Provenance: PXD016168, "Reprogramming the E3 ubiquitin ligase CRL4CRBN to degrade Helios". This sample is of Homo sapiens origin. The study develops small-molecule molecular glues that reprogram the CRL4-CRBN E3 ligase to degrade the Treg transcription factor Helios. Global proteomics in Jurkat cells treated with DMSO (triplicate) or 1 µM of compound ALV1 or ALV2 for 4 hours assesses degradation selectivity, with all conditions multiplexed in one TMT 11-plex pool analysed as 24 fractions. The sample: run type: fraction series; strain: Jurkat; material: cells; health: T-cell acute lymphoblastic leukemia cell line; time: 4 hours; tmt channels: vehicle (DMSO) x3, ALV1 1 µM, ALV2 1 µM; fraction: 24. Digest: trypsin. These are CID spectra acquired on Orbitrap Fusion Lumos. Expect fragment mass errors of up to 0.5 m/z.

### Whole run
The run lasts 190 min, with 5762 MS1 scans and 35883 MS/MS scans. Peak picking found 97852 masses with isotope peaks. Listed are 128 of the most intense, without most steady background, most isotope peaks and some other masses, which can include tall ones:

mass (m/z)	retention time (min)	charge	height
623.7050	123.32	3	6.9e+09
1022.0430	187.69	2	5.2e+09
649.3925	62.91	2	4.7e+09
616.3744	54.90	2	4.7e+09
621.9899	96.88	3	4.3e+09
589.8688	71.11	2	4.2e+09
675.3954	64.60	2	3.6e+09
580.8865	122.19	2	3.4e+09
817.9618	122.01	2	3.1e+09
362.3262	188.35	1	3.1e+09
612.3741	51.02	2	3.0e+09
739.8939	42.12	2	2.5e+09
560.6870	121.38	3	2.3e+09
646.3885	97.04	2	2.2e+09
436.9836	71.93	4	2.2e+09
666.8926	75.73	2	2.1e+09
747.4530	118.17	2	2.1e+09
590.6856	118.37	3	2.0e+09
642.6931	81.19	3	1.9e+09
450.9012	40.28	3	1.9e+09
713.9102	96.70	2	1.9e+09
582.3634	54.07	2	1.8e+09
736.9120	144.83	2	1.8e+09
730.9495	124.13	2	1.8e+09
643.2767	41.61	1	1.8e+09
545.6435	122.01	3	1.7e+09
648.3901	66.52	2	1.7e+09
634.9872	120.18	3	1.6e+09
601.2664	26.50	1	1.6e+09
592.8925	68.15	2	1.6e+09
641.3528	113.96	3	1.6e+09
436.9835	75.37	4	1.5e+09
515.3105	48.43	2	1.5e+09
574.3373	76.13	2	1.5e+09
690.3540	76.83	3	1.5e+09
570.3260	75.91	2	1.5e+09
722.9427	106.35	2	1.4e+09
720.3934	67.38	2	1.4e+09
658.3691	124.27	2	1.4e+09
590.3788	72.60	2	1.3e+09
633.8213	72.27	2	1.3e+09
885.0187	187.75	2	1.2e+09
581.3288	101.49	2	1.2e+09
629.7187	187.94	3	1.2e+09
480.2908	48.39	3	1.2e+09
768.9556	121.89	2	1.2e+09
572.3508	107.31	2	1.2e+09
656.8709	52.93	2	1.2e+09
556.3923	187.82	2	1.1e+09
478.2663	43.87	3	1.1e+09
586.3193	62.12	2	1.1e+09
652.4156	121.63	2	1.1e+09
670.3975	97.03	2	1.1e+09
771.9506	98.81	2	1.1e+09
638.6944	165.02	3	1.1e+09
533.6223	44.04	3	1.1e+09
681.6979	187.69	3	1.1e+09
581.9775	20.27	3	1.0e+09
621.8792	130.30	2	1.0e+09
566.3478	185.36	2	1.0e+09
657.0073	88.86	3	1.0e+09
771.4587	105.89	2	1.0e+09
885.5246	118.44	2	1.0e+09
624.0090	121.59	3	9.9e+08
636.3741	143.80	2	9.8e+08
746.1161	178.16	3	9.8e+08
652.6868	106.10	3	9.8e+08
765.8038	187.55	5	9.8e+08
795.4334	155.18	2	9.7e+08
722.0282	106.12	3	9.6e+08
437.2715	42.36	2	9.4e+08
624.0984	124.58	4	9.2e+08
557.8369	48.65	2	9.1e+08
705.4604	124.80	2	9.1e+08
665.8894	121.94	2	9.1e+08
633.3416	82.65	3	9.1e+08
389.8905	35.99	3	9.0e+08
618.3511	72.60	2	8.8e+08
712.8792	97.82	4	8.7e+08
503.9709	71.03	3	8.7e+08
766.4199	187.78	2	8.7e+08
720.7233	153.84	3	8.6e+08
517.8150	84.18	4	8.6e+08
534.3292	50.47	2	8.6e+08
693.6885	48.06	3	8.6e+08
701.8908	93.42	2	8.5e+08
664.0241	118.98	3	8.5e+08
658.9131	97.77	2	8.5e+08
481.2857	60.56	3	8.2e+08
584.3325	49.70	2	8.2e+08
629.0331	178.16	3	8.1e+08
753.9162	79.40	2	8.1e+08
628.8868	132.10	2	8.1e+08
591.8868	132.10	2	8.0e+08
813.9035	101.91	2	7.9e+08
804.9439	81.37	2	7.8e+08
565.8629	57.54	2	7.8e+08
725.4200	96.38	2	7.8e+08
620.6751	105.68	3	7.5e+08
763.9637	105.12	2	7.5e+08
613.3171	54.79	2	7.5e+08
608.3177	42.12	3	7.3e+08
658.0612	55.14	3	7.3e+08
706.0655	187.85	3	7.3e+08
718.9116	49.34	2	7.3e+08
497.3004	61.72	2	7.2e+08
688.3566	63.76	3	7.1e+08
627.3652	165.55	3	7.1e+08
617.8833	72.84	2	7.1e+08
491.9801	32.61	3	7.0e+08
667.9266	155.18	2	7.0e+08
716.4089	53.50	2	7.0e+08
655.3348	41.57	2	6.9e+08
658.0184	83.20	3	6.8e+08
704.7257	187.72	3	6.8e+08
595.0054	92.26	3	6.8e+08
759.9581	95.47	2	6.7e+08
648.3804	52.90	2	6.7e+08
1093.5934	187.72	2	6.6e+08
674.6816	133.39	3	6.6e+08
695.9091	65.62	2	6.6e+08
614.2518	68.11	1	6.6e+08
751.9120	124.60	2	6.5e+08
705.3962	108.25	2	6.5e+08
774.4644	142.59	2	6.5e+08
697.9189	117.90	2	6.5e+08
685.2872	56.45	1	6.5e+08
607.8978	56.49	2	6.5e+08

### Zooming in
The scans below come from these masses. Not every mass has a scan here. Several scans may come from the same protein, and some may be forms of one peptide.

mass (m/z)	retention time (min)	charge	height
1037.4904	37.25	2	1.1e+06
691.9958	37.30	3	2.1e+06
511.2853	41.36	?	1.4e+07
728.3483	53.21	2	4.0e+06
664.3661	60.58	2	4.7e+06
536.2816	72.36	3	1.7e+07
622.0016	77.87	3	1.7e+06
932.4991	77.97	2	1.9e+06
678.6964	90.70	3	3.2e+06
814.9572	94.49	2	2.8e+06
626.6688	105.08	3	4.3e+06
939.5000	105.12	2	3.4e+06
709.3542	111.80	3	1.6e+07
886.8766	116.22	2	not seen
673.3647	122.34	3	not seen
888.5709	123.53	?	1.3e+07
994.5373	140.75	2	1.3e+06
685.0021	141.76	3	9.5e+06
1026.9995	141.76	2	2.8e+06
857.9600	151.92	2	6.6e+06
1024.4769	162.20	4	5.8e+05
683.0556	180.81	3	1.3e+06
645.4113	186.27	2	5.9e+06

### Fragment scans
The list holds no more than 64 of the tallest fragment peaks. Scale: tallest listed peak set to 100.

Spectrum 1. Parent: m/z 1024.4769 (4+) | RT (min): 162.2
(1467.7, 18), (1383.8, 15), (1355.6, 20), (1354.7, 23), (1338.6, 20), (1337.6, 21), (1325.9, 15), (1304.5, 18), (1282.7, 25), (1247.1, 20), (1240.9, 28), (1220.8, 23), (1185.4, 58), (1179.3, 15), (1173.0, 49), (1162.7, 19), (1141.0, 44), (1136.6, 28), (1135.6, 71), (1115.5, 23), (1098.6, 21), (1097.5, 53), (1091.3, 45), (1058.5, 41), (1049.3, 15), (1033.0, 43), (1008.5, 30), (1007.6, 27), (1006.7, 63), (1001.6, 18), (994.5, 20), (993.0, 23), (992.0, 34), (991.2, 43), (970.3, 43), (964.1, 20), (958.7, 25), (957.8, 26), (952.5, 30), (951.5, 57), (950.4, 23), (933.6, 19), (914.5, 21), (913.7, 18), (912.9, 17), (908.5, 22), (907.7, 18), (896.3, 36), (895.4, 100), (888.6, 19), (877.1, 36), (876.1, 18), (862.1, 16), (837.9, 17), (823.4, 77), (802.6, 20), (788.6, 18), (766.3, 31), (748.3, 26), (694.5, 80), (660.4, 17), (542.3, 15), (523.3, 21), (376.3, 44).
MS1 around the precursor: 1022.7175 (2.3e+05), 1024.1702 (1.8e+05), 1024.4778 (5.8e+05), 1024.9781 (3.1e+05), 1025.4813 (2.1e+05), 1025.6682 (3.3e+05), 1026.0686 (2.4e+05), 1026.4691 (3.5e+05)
Ranked matches:
- [+229.1629]-SPQPPVEEEDEHFDDTVVC[+57.0215]LDTYNC[+57.0215]DLHFK[+229.1629] selected as M+1 (likely)
- [+229.1629]-SPQPPVEEEDEHFDDTVVC[+57.0215]LDTYN[+0.9840]C[+57.0215]DLHFK[+229.1629] (unlikely)
The 1 Da shift has two readings: isotope or deamidation.
From: Heterogeneous nuclear ribonucleoprotein U (HNRNPU, Q00839), if the peptide is right
Annotated peaks for the first candidate: 1173.0 y17(2+), 1091.3 b17(2+), 376.3 y1, 1141.0 b18(2+), 991.2 b15(2+), 877.1 y19(3+), 1115.5 y16(2+), 1220.8 b19(2+), 1337.6 b10, 523.3 y2, 802.6 b12(2+), 1338.6 b10+i, 1162.7 y7, 933.6 b14(2+), 888.6 y5, 876.1 b13(2+), 660.4 y3, 542.3 b3

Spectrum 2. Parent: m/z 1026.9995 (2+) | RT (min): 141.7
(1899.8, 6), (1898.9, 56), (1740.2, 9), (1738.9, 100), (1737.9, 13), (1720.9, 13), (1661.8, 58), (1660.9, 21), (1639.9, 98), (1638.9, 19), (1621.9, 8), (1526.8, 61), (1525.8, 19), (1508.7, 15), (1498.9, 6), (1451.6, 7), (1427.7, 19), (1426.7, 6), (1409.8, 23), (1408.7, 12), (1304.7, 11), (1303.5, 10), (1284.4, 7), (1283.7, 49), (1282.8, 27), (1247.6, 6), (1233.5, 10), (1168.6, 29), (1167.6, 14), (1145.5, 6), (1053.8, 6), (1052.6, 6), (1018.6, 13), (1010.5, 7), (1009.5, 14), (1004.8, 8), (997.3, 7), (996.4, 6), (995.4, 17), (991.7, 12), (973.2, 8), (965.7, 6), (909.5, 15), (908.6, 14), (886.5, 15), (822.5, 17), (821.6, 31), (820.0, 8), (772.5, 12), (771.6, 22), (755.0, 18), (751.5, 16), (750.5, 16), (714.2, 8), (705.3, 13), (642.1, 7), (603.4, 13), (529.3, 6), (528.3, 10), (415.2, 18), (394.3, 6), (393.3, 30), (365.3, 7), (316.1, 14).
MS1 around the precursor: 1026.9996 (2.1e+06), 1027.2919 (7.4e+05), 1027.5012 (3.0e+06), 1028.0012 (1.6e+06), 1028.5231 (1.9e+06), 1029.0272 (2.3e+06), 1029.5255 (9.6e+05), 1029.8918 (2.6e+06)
Ranked matches:
- [+229.1629]-YPLFASGSDDGSVIVC[+57.0215]H (confident)
From: Ribosome biogenesis protein BOP1 (BOP1, Q14137)
Annotated peaks: 821.6 b5, 393.3 b1, 1282.8 b10, 771.6 y7, 1660.9 y16, 1638.9 b14, 1525.8 b13, 415.2 y3, 822.5 b5+i, 750.5 b4, 886.5 y8, 1167.6 b9, 316.1 y2, 908.6 b6, 603.4 b3, 1737.9 b15, 1408.7 b12-18, 772.5 y7+i, 1303.5 y13, 528.3 y4, 365.3 a1, 1426.7 b12, 965.7 b7, 1145.5 y11, 1052.6 b8, 394.3 b1+i

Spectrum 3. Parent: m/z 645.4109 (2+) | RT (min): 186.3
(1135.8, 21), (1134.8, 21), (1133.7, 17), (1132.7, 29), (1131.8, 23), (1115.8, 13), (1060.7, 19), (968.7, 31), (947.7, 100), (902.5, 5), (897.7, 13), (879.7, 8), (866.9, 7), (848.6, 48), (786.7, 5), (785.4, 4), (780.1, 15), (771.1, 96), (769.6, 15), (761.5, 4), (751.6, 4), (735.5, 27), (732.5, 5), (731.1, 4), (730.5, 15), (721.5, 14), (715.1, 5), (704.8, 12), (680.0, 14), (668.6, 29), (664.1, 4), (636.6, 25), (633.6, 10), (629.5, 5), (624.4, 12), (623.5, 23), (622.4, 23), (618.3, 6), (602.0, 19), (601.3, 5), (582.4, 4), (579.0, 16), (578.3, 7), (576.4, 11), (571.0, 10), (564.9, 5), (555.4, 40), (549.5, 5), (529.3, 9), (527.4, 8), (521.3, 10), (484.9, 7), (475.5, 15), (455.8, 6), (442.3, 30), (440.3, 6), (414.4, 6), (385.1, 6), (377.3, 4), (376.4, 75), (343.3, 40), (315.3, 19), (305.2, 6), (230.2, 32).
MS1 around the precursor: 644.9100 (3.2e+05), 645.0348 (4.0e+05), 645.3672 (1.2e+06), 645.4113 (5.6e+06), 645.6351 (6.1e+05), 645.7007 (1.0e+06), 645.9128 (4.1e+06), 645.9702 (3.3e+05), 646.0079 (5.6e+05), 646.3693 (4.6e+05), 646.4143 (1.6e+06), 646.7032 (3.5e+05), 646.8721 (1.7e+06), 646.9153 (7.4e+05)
Ranked matches:
- [+229.1629]-IVLLTQAFR (confident)
From: Glutaminase kidney isoform, mitochondrial (GLS, O94925) (or a close relative)
Annotated peaks: 947.7 y8, 848.6 y7, 555.4 b3, 343.3 b1, 968.7 b7, 442.3 b2, 668.6 b4, 735.5 y6, 636.6 p-18(2+), 622.4 y5, 315.3 a1, 769.6 b5, 897.7 b6, 1115.8 b8, 521.3 y4, 879.7 b6-18, 527.4 a3, 305.2 y2-17, 414.4 a2, 751.6 b5-18

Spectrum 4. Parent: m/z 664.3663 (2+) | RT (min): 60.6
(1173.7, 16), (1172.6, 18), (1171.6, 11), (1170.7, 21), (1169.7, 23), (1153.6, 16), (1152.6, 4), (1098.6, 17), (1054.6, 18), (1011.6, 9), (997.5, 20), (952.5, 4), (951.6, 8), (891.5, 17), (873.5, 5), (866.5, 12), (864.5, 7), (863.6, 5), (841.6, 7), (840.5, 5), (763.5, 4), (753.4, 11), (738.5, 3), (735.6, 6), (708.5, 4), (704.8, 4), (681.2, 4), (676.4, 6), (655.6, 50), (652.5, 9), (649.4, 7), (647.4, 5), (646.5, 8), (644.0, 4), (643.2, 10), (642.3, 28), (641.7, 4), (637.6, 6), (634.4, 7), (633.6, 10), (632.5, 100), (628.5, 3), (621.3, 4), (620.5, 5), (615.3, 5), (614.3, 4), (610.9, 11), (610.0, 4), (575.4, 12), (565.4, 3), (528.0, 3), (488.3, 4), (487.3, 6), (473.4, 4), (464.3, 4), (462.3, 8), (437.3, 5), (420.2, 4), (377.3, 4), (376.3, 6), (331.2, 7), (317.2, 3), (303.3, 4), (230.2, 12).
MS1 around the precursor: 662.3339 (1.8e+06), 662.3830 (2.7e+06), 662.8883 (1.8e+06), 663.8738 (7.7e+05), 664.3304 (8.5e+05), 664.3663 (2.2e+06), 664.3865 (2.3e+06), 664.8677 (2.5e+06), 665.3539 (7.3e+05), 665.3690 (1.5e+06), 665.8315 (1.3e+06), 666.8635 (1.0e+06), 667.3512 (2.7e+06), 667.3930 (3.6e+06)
Ranked matches:
- [+229.1629]-TMLTSQYVR (confident)
From: Vesicular integral-membrane protein VIP36 (LMAN2, Q12907)
Annotated peaks: 655.6 p-18(2+), 997.5 y8, 1054.6 b7, 891.5 b6, 1153.6 b8, 575.4 b3, 866.5 y7, 753.4 y6, 652.5 y5, 462.3 b2, 331.2 b1, 676.4 b4, 873.5 b6-18, 437.3 y3, 763.5 b5, 303.3 a1, 420.2 y3-17, 565.4 y4

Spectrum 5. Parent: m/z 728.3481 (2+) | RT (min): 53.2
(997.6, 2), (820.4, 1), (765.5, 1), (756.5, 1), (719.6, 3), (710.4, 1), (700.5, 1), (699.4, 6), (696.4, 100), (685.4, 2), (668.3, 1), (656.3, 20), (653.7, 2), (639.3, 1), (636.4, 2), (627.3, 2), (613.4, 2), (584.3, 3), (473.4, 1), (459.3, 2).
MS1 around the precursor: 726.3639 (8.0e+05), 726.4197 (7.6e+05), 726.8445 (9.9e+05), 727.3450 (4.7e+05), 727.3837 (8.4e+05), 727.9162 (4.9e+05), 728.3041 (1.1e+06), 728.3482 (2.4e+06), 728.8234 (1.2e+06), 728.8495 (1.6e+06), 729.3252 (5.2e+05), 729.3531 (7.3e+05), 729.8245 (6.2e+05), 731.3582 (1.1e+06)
Ranked matches:
- [+229.1629]-GQM[+15.9949]EEQFWR (probable)
From: WD repeat and HMG-box DNA-binding protein 1 (WDHD1, O75717)
Annotated peaks: 719.6 p-18(2+)

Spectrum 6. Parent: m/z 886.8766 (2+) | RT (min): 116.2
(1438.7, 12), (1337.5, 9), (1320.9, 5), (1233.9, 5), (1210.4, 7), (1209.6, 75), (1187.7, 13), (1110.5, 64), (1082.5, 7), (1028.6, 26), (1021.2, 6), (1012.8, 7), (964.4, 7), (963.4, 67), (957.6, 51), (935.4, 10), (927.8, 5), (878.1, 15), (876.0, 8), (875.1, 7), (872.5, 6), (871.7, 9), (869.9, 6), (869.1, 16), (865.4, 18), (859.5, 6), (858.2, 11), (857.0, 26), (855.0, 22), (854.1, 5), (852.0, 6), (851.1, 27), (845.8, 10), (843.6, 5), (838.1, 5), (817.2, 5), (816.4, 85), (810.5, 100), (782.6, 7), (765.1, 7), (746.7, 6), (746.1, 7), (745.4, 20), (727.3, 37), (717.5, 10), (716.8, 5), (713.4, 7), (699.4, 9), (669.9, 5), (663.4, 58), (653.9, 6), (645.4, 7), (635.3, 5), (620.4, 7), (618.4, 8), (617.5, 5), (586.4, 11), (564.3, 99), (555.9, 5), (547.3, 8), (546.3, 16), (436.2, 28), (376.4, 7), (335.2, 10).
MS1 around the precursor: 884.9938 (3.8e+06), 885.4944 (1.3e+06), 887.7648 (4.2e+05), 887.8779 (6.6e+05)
Ranked matches: no peptide assigned

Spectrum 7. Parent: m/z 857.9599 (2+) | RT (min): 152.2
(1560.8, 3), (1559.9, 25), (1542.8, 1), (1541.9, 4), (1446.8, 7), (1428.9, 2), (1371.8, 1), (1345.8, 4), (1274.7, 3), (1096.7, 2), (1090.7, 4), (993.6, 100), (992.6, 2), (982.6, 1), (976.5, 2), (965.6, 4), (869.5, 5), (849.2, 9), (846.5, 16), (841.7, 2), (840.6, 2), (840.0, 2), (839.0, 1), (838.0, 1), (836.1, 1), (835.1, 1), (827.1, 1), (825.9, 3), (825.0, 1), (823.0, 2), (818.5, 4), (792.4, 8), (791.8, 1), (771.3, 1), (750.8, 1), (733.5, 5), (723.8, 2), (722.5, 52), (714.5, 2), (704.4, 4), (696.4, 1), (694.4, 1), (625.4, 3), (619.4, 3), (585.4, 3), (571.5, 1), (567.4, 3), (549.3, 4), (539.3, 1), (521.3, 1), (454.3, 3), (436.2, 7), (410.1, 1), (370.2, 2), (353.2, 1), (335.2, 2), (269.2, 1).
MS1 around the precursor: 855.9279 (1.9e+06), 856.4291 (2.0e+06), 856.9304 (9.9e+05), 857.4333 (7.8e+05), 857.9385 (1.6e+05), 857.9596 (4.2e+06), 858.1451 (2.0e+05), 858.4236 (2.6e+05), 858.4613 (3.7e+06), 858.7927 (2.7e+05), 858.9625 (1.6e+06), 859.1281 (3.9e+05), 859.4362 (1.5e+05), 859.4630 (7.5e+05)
Ranked matches:
- [+229.1629]-NFQNIFPPSATLH (confident)
From: Polypyrimidine tract-binding protein 1 (PTBP1, P26599) (or a close relative)
Annotated peaks: 993.6 b6, 722.5 y7, 1559.9 b12, 846.5 b5, 849.2 p-18(2+), 1446.8 b11, 733.5 b4, 869.5 y8, 1345.8 b10, 704.4 y7-18, 1090.7 b7, 818.5 a5, 1541.9 b12-18, 1274.7 b9, 625.4 y6, 1560.8 b12+i, 619.4 b3, 976.5 b6-17, 370.2 y3, 269.2 y2

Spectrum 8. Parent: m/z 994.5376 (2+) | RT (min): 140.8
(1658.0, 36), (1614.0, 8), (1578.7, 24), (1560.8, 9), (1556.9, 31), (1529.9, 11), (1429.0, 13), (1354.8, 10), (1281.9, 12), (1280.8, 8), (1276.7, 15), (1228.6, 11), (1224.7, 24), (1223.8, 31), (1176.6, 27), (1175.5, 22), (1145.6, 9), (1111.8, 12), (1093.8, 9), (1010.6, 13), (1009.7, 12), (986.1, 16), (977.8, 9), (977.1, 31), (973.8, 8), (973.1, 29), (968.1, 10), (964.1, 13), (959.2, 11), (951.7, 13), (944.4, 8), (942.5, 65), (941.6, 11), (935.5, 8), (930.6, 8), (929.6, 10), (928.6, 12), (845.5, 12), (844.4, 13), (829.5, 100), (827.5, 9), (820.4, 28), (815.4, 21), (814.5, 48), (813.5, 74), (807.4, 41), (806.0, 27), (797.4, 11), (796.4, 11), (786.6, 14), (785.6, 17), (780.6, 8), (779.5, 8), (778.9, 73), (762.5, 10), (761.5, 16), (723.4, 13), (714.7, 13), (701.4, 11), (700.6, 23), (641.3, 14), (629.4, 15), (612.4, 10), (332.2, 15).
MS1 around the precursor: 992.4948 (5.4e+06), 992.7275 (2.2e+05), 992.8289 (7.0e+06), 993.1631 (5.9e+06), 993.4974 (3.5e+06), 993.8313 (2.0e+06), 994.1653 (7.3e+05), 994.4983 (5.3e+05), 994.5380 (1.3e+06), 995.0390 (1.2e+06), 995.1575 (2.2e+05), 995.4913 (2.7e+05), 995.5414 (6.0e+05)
Ranked matches:
- [+229.1629]-RNEALPVTLGFQTPES (confident)
From: Cytoskeleton-associated protein 2-like (CKAP2L, Q8IYA6)
Annotated peaks: 829.5 b13(2+), 813.5 b5, 778.9 b12(2+), 814.5 b5+i, 1223.8 b9, 1224.7 b9+i, 700.6 b4, 1175.5 y11, 785.6 a5, 332.2 y3, 629.4 b3, 1009.7 b7, 701.4 b4+i, 796.4 b5-17, 612.4 b3-17, 1280.8 b10

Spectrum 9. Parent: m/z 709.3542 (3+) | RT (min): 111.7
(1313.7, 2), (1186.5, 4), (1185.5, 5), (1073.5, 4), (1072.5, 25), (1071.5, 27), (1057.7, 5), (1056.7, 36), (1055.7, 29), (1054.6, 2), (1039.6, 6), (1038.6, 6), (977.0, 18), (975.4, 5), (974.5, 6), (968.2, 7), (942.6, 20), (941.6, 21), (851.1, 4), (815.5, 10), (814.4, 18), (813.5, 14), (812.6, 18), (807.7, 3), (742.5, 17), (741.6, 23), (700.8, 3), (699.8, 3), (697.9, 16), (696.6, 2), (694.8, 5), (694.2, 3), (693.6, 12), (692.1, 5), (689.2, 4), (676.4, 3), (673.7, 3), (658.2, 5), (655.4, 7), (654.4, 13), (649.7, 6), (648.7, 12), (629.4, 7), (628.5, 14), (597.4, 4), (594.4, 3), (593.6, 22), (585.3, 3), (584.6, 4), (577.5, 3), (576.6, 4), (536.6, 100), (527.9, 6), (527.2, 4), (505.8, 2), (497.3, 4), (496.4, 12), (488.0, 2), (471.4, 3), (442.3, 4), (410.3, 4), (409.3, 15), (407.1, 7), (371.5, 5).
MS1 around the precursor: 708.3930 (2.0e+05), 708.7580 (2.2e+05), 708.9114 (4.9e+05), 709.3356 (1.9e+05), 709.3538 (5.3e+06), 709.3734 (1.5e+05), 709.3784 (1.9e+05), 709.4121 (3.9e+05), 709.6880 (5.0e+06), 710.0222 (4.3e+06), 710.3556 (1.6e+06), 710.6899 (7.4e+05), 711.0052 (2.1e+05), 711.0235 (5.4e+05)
Ranked matches:
- [+229.1629]-VLWLAENPC[+57.0215]C[+57.0215]GTSPHR (confident)
From: Cilia- and flagella-associated protein 410 (CFAP410, O43822)
Annotated peaks: 536.6 y9(2+), 1055.7 b7, 1071.5 y9, 741.6 b4, 593.6 y10(2+), 941.6 b6, 812.6 b5, 814.4 y7, 409.3 y3, 628.5 b3, 654.4 y6, 693.6 y12(2+), 496.4 y4, 815.5 y7+i, 655.4 y6+i, 629.4 b3+i, 1038.6 b7-17, 974.5 y8, 1185.5 y10, 497.3 y4+i, 410.3 y3+i, 1186.5 y10+i, 442.3 b2, 597.4 y5

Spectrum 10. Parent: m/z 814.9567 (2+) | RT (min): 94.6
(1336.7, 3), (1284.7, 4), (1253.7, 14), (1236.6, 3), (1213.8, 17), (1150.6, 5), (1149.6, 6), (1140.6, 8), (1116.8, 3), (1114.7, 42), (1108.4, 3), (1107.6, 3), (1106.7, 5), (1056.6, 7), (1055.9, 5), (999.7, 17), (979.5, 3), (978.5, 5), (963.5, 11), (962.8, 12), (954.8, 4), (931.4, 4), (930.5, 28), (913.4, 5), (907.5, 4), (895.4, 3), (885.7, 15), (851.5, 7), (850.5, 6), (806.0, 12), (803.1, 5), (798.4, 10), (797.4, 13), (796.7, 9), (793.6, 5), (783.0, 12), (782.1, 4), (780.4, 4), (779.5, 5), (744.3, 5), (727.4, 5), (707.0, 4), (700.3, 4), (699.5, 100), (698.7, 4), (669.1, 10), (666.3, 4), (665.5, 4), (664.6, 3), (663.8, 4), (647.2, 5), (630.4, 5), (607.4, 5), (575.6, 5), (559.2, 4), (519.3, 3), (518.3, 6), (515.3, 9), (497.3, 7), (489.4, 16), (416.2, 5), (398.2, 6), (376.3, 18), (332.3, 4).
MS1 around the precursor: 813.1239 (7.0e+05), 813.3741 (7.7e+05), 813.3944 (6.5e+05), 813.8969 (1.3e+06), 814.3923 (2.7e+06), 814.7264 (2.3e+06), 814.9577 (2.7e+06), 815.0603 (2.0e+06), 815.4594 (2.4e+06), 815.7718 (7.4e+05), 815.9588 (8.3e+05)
Ranked matches:
- SGSLAVDNADPILK[+229.1629] (confident)
From: Glycogen debranching enzyme (AGL, P35573)
Annotated peaks: 699.5 y4, 1114.7 y8, 930.5 b10, 376.3 y1, 999.7 y7, 1213.8 y9, 489.4 y2, 885.7 y6, 1253.7 b13, 797.4 b9-18, 806.0 p-18(2+), 515.3 b6, 1140.6 b12, 497.3 b6-18, 398.2 b5-18, 727.4 b8-17, 913.4 b10-17, 416.2 b5, 744.3 b8, 630.4 b7, 607.4 y9(2+), 931.4 b10+i, 1284.7 y10, 1236.6 b13-17

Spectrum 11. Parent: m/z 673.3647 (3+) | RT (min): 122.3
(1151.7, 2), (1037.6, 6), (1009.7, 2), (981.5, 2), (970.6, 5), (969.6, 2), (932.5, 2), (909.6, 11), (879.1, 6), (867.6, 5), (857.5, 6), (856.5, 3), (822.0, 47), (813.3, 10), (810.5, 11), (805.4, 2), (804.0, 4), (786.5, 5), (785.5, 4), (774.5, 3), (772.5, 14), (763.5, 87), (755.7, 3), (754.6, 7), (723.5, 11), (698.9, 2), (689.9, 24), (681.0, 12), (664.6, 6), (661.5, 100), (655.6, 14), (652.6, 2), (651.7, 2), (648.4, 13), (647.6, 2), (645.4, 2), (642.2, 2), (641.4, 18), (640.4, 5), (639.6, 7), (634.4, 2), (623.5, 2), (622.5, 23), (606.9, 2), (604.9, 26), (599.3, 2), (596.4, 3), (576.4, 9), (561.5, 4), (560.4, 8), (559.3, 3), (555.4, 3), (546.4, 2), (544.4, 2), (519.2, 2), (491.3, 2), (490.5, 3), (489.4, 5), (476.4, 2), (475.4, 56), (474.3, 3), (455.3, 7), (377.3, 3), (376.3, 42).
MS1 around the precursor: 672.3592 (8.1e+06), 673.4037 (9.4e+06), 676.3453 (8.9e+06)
Ranked matches:
- [+229.1629]-QMSSFVQNGSTFVK[+229.1629] (confident)
From: Glycogen debranching enzyme (AGL, P35573)
Annotated peaks: 763.5 b12-18(2+), 475.4 y2, 822.0 b13(2+), 376.3 y1, 604.9 y9(2+) or b9(2+), 689.9 b11-18(2+), 622.5 y3, 772.5 b12(2+), 648.4 b10(2+), 723.5 y4, 909.6 b6, 810.5 b5 or y5, 576.4 b3, 1037.6 b7, 867.6 y6, 489.4 b2, 559.3 b3-17, 555.4 y8(2+), 377.3 y1+i, 645.4 b4-18, 623.5 y3+i, 698.9 b11(2+), 981.5 y7, 476.4 y2+i, 1151.7 b8

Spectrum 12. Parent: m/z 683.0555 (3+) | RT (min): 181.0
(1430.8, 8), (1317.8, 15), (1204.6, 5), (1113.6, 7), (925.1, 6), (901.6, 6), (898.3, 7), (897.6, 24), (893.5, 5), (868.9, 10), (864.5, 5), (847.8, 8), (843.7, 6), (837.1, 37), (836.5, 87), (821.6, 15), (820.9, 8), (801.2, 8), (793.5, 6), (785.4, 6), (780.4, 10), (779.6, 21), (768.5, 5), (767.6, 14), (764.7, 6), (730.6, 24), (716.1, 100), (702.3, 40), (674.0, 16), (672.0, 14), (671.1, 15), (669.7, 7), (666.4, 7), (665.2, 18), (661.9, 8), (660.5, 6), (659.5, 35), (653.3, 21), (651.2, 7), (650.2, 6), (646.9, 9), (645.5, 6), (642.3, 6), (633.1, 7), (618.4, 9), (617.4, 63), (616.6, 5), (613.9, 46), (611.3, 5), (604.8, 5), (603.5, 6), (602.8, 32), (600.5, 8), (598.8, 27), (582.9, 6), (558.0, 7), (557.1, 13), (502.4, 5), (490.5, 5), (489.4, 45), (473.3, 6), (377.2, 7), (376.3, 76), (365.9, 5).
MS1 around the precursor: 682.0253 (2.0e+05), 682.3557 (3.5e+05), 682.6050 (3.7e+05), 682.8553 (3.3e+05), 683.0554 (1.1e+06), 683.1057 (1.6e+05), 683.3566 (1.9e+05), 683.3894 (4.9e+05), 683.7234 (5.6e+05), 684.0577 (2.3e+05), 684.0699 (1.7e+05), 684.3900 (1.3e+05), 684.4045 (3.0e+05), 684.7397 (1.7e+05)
Ranked matches:
- [+229.1629]-LSLEEENC[+57.0215]LIQLK[+229.1629] (confident)
From: Protein BCAP (ODF2L, Q9ULJ1)
Annotated peaks: 716.1 b10(2+), 836.5 b12(2+), 376.3 y1, 617.4 y3, 489.4 y2, 659.5 b9(2+), 602.8 b8(2+), 730.6 y4, 1317.8 b9, 618.4 y3+i, 600.5 y3-17, 1430.8 b10, 801.2 b5 or y11-17(2+), 377.2 y1+i, 843.7 y5, 490.5 y2+i, 1204.6 b8, 502.4 y6(2+), 365.9 y4(2+)

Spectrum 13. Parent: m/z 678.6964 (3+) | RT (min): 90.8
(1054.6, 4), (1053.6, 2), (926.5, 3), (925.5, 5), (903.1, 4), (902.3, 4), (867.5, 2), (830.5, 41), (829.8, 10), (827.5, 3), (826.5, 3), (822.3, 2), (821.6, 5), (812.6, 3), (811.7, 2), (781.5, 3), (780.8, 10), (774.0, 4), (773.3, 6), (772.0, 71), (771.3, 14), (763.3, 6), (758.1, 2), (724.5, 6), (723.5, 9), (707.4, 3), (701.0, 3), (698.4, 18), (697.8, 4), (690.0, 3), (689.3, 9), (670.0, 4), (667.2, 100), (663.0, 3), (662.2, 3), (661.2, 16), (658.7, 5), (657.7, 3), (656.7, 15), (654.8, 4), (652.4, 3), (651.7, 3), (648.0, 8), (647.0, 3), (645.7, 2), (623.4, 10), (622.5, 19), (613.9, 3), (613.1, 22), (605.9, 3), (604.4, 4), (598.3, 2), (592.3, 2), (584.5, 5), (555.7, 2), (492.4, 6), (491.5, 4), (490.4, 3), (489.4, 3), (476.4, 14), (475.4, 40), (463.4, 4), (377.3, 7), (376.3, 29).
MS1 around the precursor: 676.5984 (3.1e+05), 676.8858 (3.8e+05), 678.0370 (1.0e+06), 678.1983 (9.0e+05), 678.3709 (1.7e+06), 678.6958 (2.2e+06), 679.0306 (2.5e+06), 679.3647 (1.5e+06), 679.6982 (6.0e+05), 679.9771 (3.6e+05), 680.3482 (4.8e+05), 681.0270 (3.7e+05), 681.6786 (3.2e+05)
Against scan 11, the neutral mass is about 16.00 Da heavier. Recurring here: scan 11's y1, y2, y3, y4 and y6. Shifted by that mass, divided by the ion's charge: that scan's b3 to 592.3, b6 to 925.5, b7 to 1053.6, b10(2+) to 656.7, b12(2+) to 780.8.
Ranked matches:
- [+229.1629]-QM[+15.9949]SSFVQNGSTFVK[+229.1629] (confident)
From: Glycogen debranching enzyme (AGL, P35573)
Annotated peaks: 475.4 y2, 376.3 y1, 613.1 b9(2+), 622.5 y3, 656.7 b10(2+), 476.4 y2+i, 780.8 b12(2+), 623.4 y3+i, 723.5 y4, 377.3 y1+i, 925.5 b6, 491.5 y7(2+), 926.5 b6+i, 826.5 b5, 1053.6 b7, 592.3 b3, 867.5 y6

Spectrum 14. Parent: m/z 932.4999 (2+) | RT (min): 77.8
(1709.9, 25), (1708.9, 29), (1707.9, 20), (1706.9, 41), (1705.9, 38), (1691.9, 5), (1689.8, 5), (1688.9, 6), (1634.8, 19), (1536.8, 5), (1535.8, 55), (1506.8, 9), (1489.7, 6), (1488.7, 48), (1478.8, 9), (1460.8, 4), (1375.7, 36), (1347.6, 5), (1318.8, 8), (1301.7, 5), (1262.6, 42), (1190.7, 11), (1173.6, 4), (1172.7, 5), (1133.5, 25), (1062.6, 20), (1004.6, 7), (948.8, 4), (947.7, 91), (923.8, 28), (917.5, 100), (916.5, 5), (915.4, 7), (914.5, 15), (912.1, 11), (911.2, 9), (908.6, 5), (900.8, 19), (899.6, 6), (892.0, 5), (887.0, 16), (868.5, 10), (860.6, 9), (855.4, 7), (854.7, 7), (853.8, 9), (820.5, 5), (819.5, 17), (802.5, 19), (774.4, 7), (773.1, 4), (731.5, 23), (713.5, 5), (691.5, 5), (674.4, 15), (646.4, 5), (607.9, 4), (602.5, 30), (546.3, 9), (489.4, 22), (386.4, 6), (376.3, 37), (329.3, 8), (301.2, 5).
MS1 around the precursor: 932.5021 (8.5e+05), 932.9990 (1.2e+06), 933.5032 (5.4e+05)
Ranked matches:
- [+229.1629]-VGC[+57.0215]QQDSEELLK[+229.1629] (confident)
From: Ubiquitin-like modifier-activating enzyme 6 (UBA6, A0AVT1)
Annotated peaks: 917.5 b6, 947.7 y6, 1535.8 y11, 1488.7 b11, 1262.6 b9, 376.3 y1, 1375.7 b10, 602.5 y3, 923.8 p-18(2+), 1133.5 b8, 731.5 y4, 489.4 y2, 1062.6 y7, 802.5 b5, 674.4 b4, 1190.7 y8, 860.6 y5, 546.3 b3, 1478.8 y10, 329.3 b1, 1318.8 y9, 1004.6 b7, 774.4 a5, 899.6 b6-18, 386.4 b2, 1489.7 b11+i, 713.5 y4-18, 1536.8 y11+i, 1301.7 y9-17, 646.4 a4, 1172.7 y8-18, 301.2 a1, 1347.6 a10, 948.8 y6+i

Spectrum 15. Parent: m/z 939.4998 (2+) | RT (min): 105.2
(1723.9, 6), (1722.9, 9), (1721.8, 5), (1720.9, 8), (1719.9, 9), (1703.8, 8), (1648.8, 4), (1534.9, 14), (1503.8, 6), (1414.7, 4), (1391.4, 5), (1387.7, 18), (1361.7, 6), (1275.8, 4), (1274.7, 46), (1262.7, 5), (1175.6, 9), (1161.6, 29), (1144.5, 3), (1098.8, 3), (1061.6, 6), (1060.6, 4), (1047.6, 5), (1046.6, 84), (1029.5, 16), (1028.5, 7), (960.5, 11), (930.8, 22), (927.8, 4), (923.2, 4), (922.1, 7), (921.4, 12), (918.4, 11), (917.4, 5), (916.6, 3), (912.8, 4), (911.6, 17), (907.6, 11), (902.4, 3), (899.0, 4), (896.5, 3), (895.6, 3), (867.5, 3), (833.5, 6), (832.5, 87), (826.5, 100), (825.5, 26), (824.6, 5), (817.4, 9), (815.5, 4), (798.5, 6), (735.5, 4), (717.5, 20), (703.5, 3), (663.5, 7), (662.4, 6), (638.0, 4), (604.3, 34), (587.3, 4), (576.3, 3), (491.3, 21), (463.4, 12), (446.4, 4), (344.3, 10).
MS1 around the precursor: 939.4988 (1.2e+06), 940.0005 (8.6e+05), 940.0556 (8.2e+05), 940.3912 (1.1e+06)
Ranked matches:
- [+229.1629]-NFILDQTNVSAAAQ[+0.9840]R (confident)
From: Heterogeneous nuclear ribonucleoprotein U (HNRNPU, Q00839)
Annotated peaks: 832.5 b5, 1046.6 y10, 1274.7 y12, 604.3 y6 or b3, 1161.6 y11, 930.8 p-18(2+), 491.3 b2, 717.5 b4, 1387.7 y13, 1029.5 y10-17, 1534.9 y14, 463.4 a2, 960.5 b6, 918.4 y9, 344.3 b1, 817.4 y8, 1175.6 b8, 1703.8 b14, 1028.5 y10-18, 1503.8 b12, 833.5 b5+i, 1061.6 b7, 1361.7 b10, 1047.6 y10+i, 815.5 b5-17, 446.4 y4, 638.0 y12(2+), 1414.7 b11-18, 1275.8 y12+i, 576.3 a3, 1144.5 y11-17, 703.5 y7

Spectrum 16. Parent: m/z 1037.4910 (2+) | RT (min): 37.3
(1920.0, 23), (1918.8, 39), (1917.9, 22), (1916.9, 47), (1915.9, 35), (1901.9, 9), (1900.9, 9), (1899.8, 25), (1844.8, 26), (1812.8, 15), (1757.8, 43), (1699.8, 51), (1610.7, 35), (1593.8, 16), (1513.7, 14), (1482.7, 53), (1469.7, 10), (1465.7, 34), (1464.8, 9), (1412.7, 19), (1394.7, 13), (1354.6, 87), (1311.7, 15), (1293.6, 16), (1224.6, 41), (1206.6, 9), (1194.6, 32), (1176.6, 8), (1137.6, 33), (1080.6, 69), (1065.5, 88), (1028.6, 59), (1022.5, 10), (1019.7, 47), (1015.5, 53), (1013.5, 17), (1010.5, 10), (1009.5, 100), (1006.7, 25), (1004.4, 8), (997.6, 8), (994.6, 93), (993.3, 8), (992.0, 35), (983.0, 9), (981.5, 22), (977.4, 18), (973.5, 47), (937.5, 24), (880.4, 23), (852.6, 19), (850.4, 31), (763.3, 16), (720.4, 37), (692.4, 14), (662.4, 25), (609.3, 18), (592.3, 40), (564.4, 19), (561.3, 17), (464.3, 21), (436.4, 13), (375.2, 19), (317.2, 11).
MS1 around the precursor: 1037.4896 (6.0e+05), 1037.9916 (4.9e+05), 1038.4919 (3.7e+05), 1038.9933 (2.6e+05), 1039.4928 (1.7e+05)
Ranked matches:
- [+229.1629]-SFQQC[+57.0215]EAGSSTTGELSR (confident)
From: Cytoskeleton-associated protein 2-like (CKAP2L, Q8IYA6)
Annotated peaks: 1009.5 b6, 994.6 y10, 1065.5 y11, 1354.6 y13, 1080.6 b7, 1028.6 p-18(2+), 1482.7 y14, 1699.8 b14, 1757.8 y16, 1224.6 b9, 592.3 b3, 720.4 b4, 1610.7 y15, 1465.7 y14-17, 1137.6 b8, 1194.6 y12, 850.4 y8, 1899.8 b16, 662.4 y6, 937.5 y9, 880.4 b5, 981.5 a6, 464.3 b2, 564.4 a3, 1412.7 b11, 375.2 y3, 977.4 y10-17, 561.3 y5, 763.3 y7, 1593.8 y15-17, 1293.6 b10-18, 1812.8 b15, 1311.7 b10, 1513.7 b12, 692.4 a4, 436.4 a2, 1394.7 b11-18, 317.2 b1, 1010.5 b6+i, 1206.6 b9-18, 1900.9 b16+i, 1176.6 y12-18

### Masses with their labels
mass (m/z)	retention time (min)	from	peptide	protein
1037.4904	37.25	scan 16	[+229.1629]-SFQQC[+57.0215]EAGSSTTGELSR	CKAP2L
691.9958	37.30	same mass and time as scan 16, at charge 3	[+229.1629]-SFQQC[+57.0215]EAGSSTTGELSR	CKAP2L
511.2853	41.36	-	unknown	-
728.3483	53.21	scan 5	[+229.1629]-GQM[+15.9949]EEQFWR	WDHD1
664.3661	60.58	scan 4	[+229.1629]-TMLTSQYVR	LMAN2
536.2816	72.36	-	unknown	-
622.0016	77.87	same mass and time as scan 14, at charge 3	[+229.1629]-VGC[+57.0215]QQDSEELLK[+229.1629]	UBA6
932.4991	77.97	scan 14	[+229.1629]-VGC[+57.0215]QQDSEELLK[+229.1629]	UBA6
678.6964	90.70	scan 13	[+229.1629]-QM[+15.9949]SSFVQNGSTFVK[+229.1629]	AGL
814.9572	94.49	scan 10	SGSLAVDNADPILK[+229.1629]	AGL
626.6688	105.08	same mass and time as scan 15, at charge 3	[+229.1629]-NFILDQTNVSAAAQ[+0.9840]R	HNRNPU
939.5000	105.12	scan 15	[+229.1629]-NFILDQTNVSAAAQ[+0.9840]R	HNRNPU
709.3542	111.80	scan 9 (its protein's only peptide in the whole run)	[+229.1629]-VLWLAENPC[+57.0215]C[+57.0215]GTSPHR	CFAP410 (rests on one peptide)
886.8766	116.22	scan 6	unknown	-
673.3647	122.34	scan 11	[+229.1629]-QMSSFVQNGSTFVK[+229.1629]	AGL
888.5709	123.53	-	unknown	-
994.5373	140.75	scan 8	[+229.1629]-RNEALPVTLGFQTPES	CKAP2L
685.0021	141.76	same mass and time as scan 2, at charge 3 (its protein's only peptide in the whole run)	[+229.1629]-YPLFASGSDDGSVIVC[+57.0215]H	BOP1 (rests on one peptide)
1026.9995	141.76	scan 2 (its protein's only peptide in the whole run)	[+229.1629]-YPLFASGSDDGSVIVC[+57.0215]H	BOP1 (rests on one peptide)
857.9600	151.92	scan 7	[+229.1629]-NFQNIFPPSATLH	PTBP1 (or a close relative)
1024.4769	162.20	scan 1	[+229.1629]-SPQPPVEEEDEHFDDTVVC[+57.0215]LDTYNC[+57.0215]DLHFK[+229.1629] selected as M+1 (uncertain)	HNRNPU, if the peptide is right
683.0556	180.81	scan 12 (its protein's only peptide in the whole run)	[+229.1629]-LSLEEENC[+57.0215]LIQLK[+229.1629]	ODF2L (rests on one peptide)
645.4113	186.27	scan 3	[+229.1629]-IVLLTQAFR	GLS (or a close relative)

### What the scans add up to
- Scans 8 and 16: 2 peptides of Cytoskeleton-associated protein 2-like (CKAP2L, Q8IYA6). These scans cover residues 120-136 and 730-745 of its 745 residues.
- Scans 10, 11 and 13: 2 peptides of Glycogen debranching enzyme (AGL, P35573). These scans cover residues 876-889 and 1025-1038 of its 1532 residues.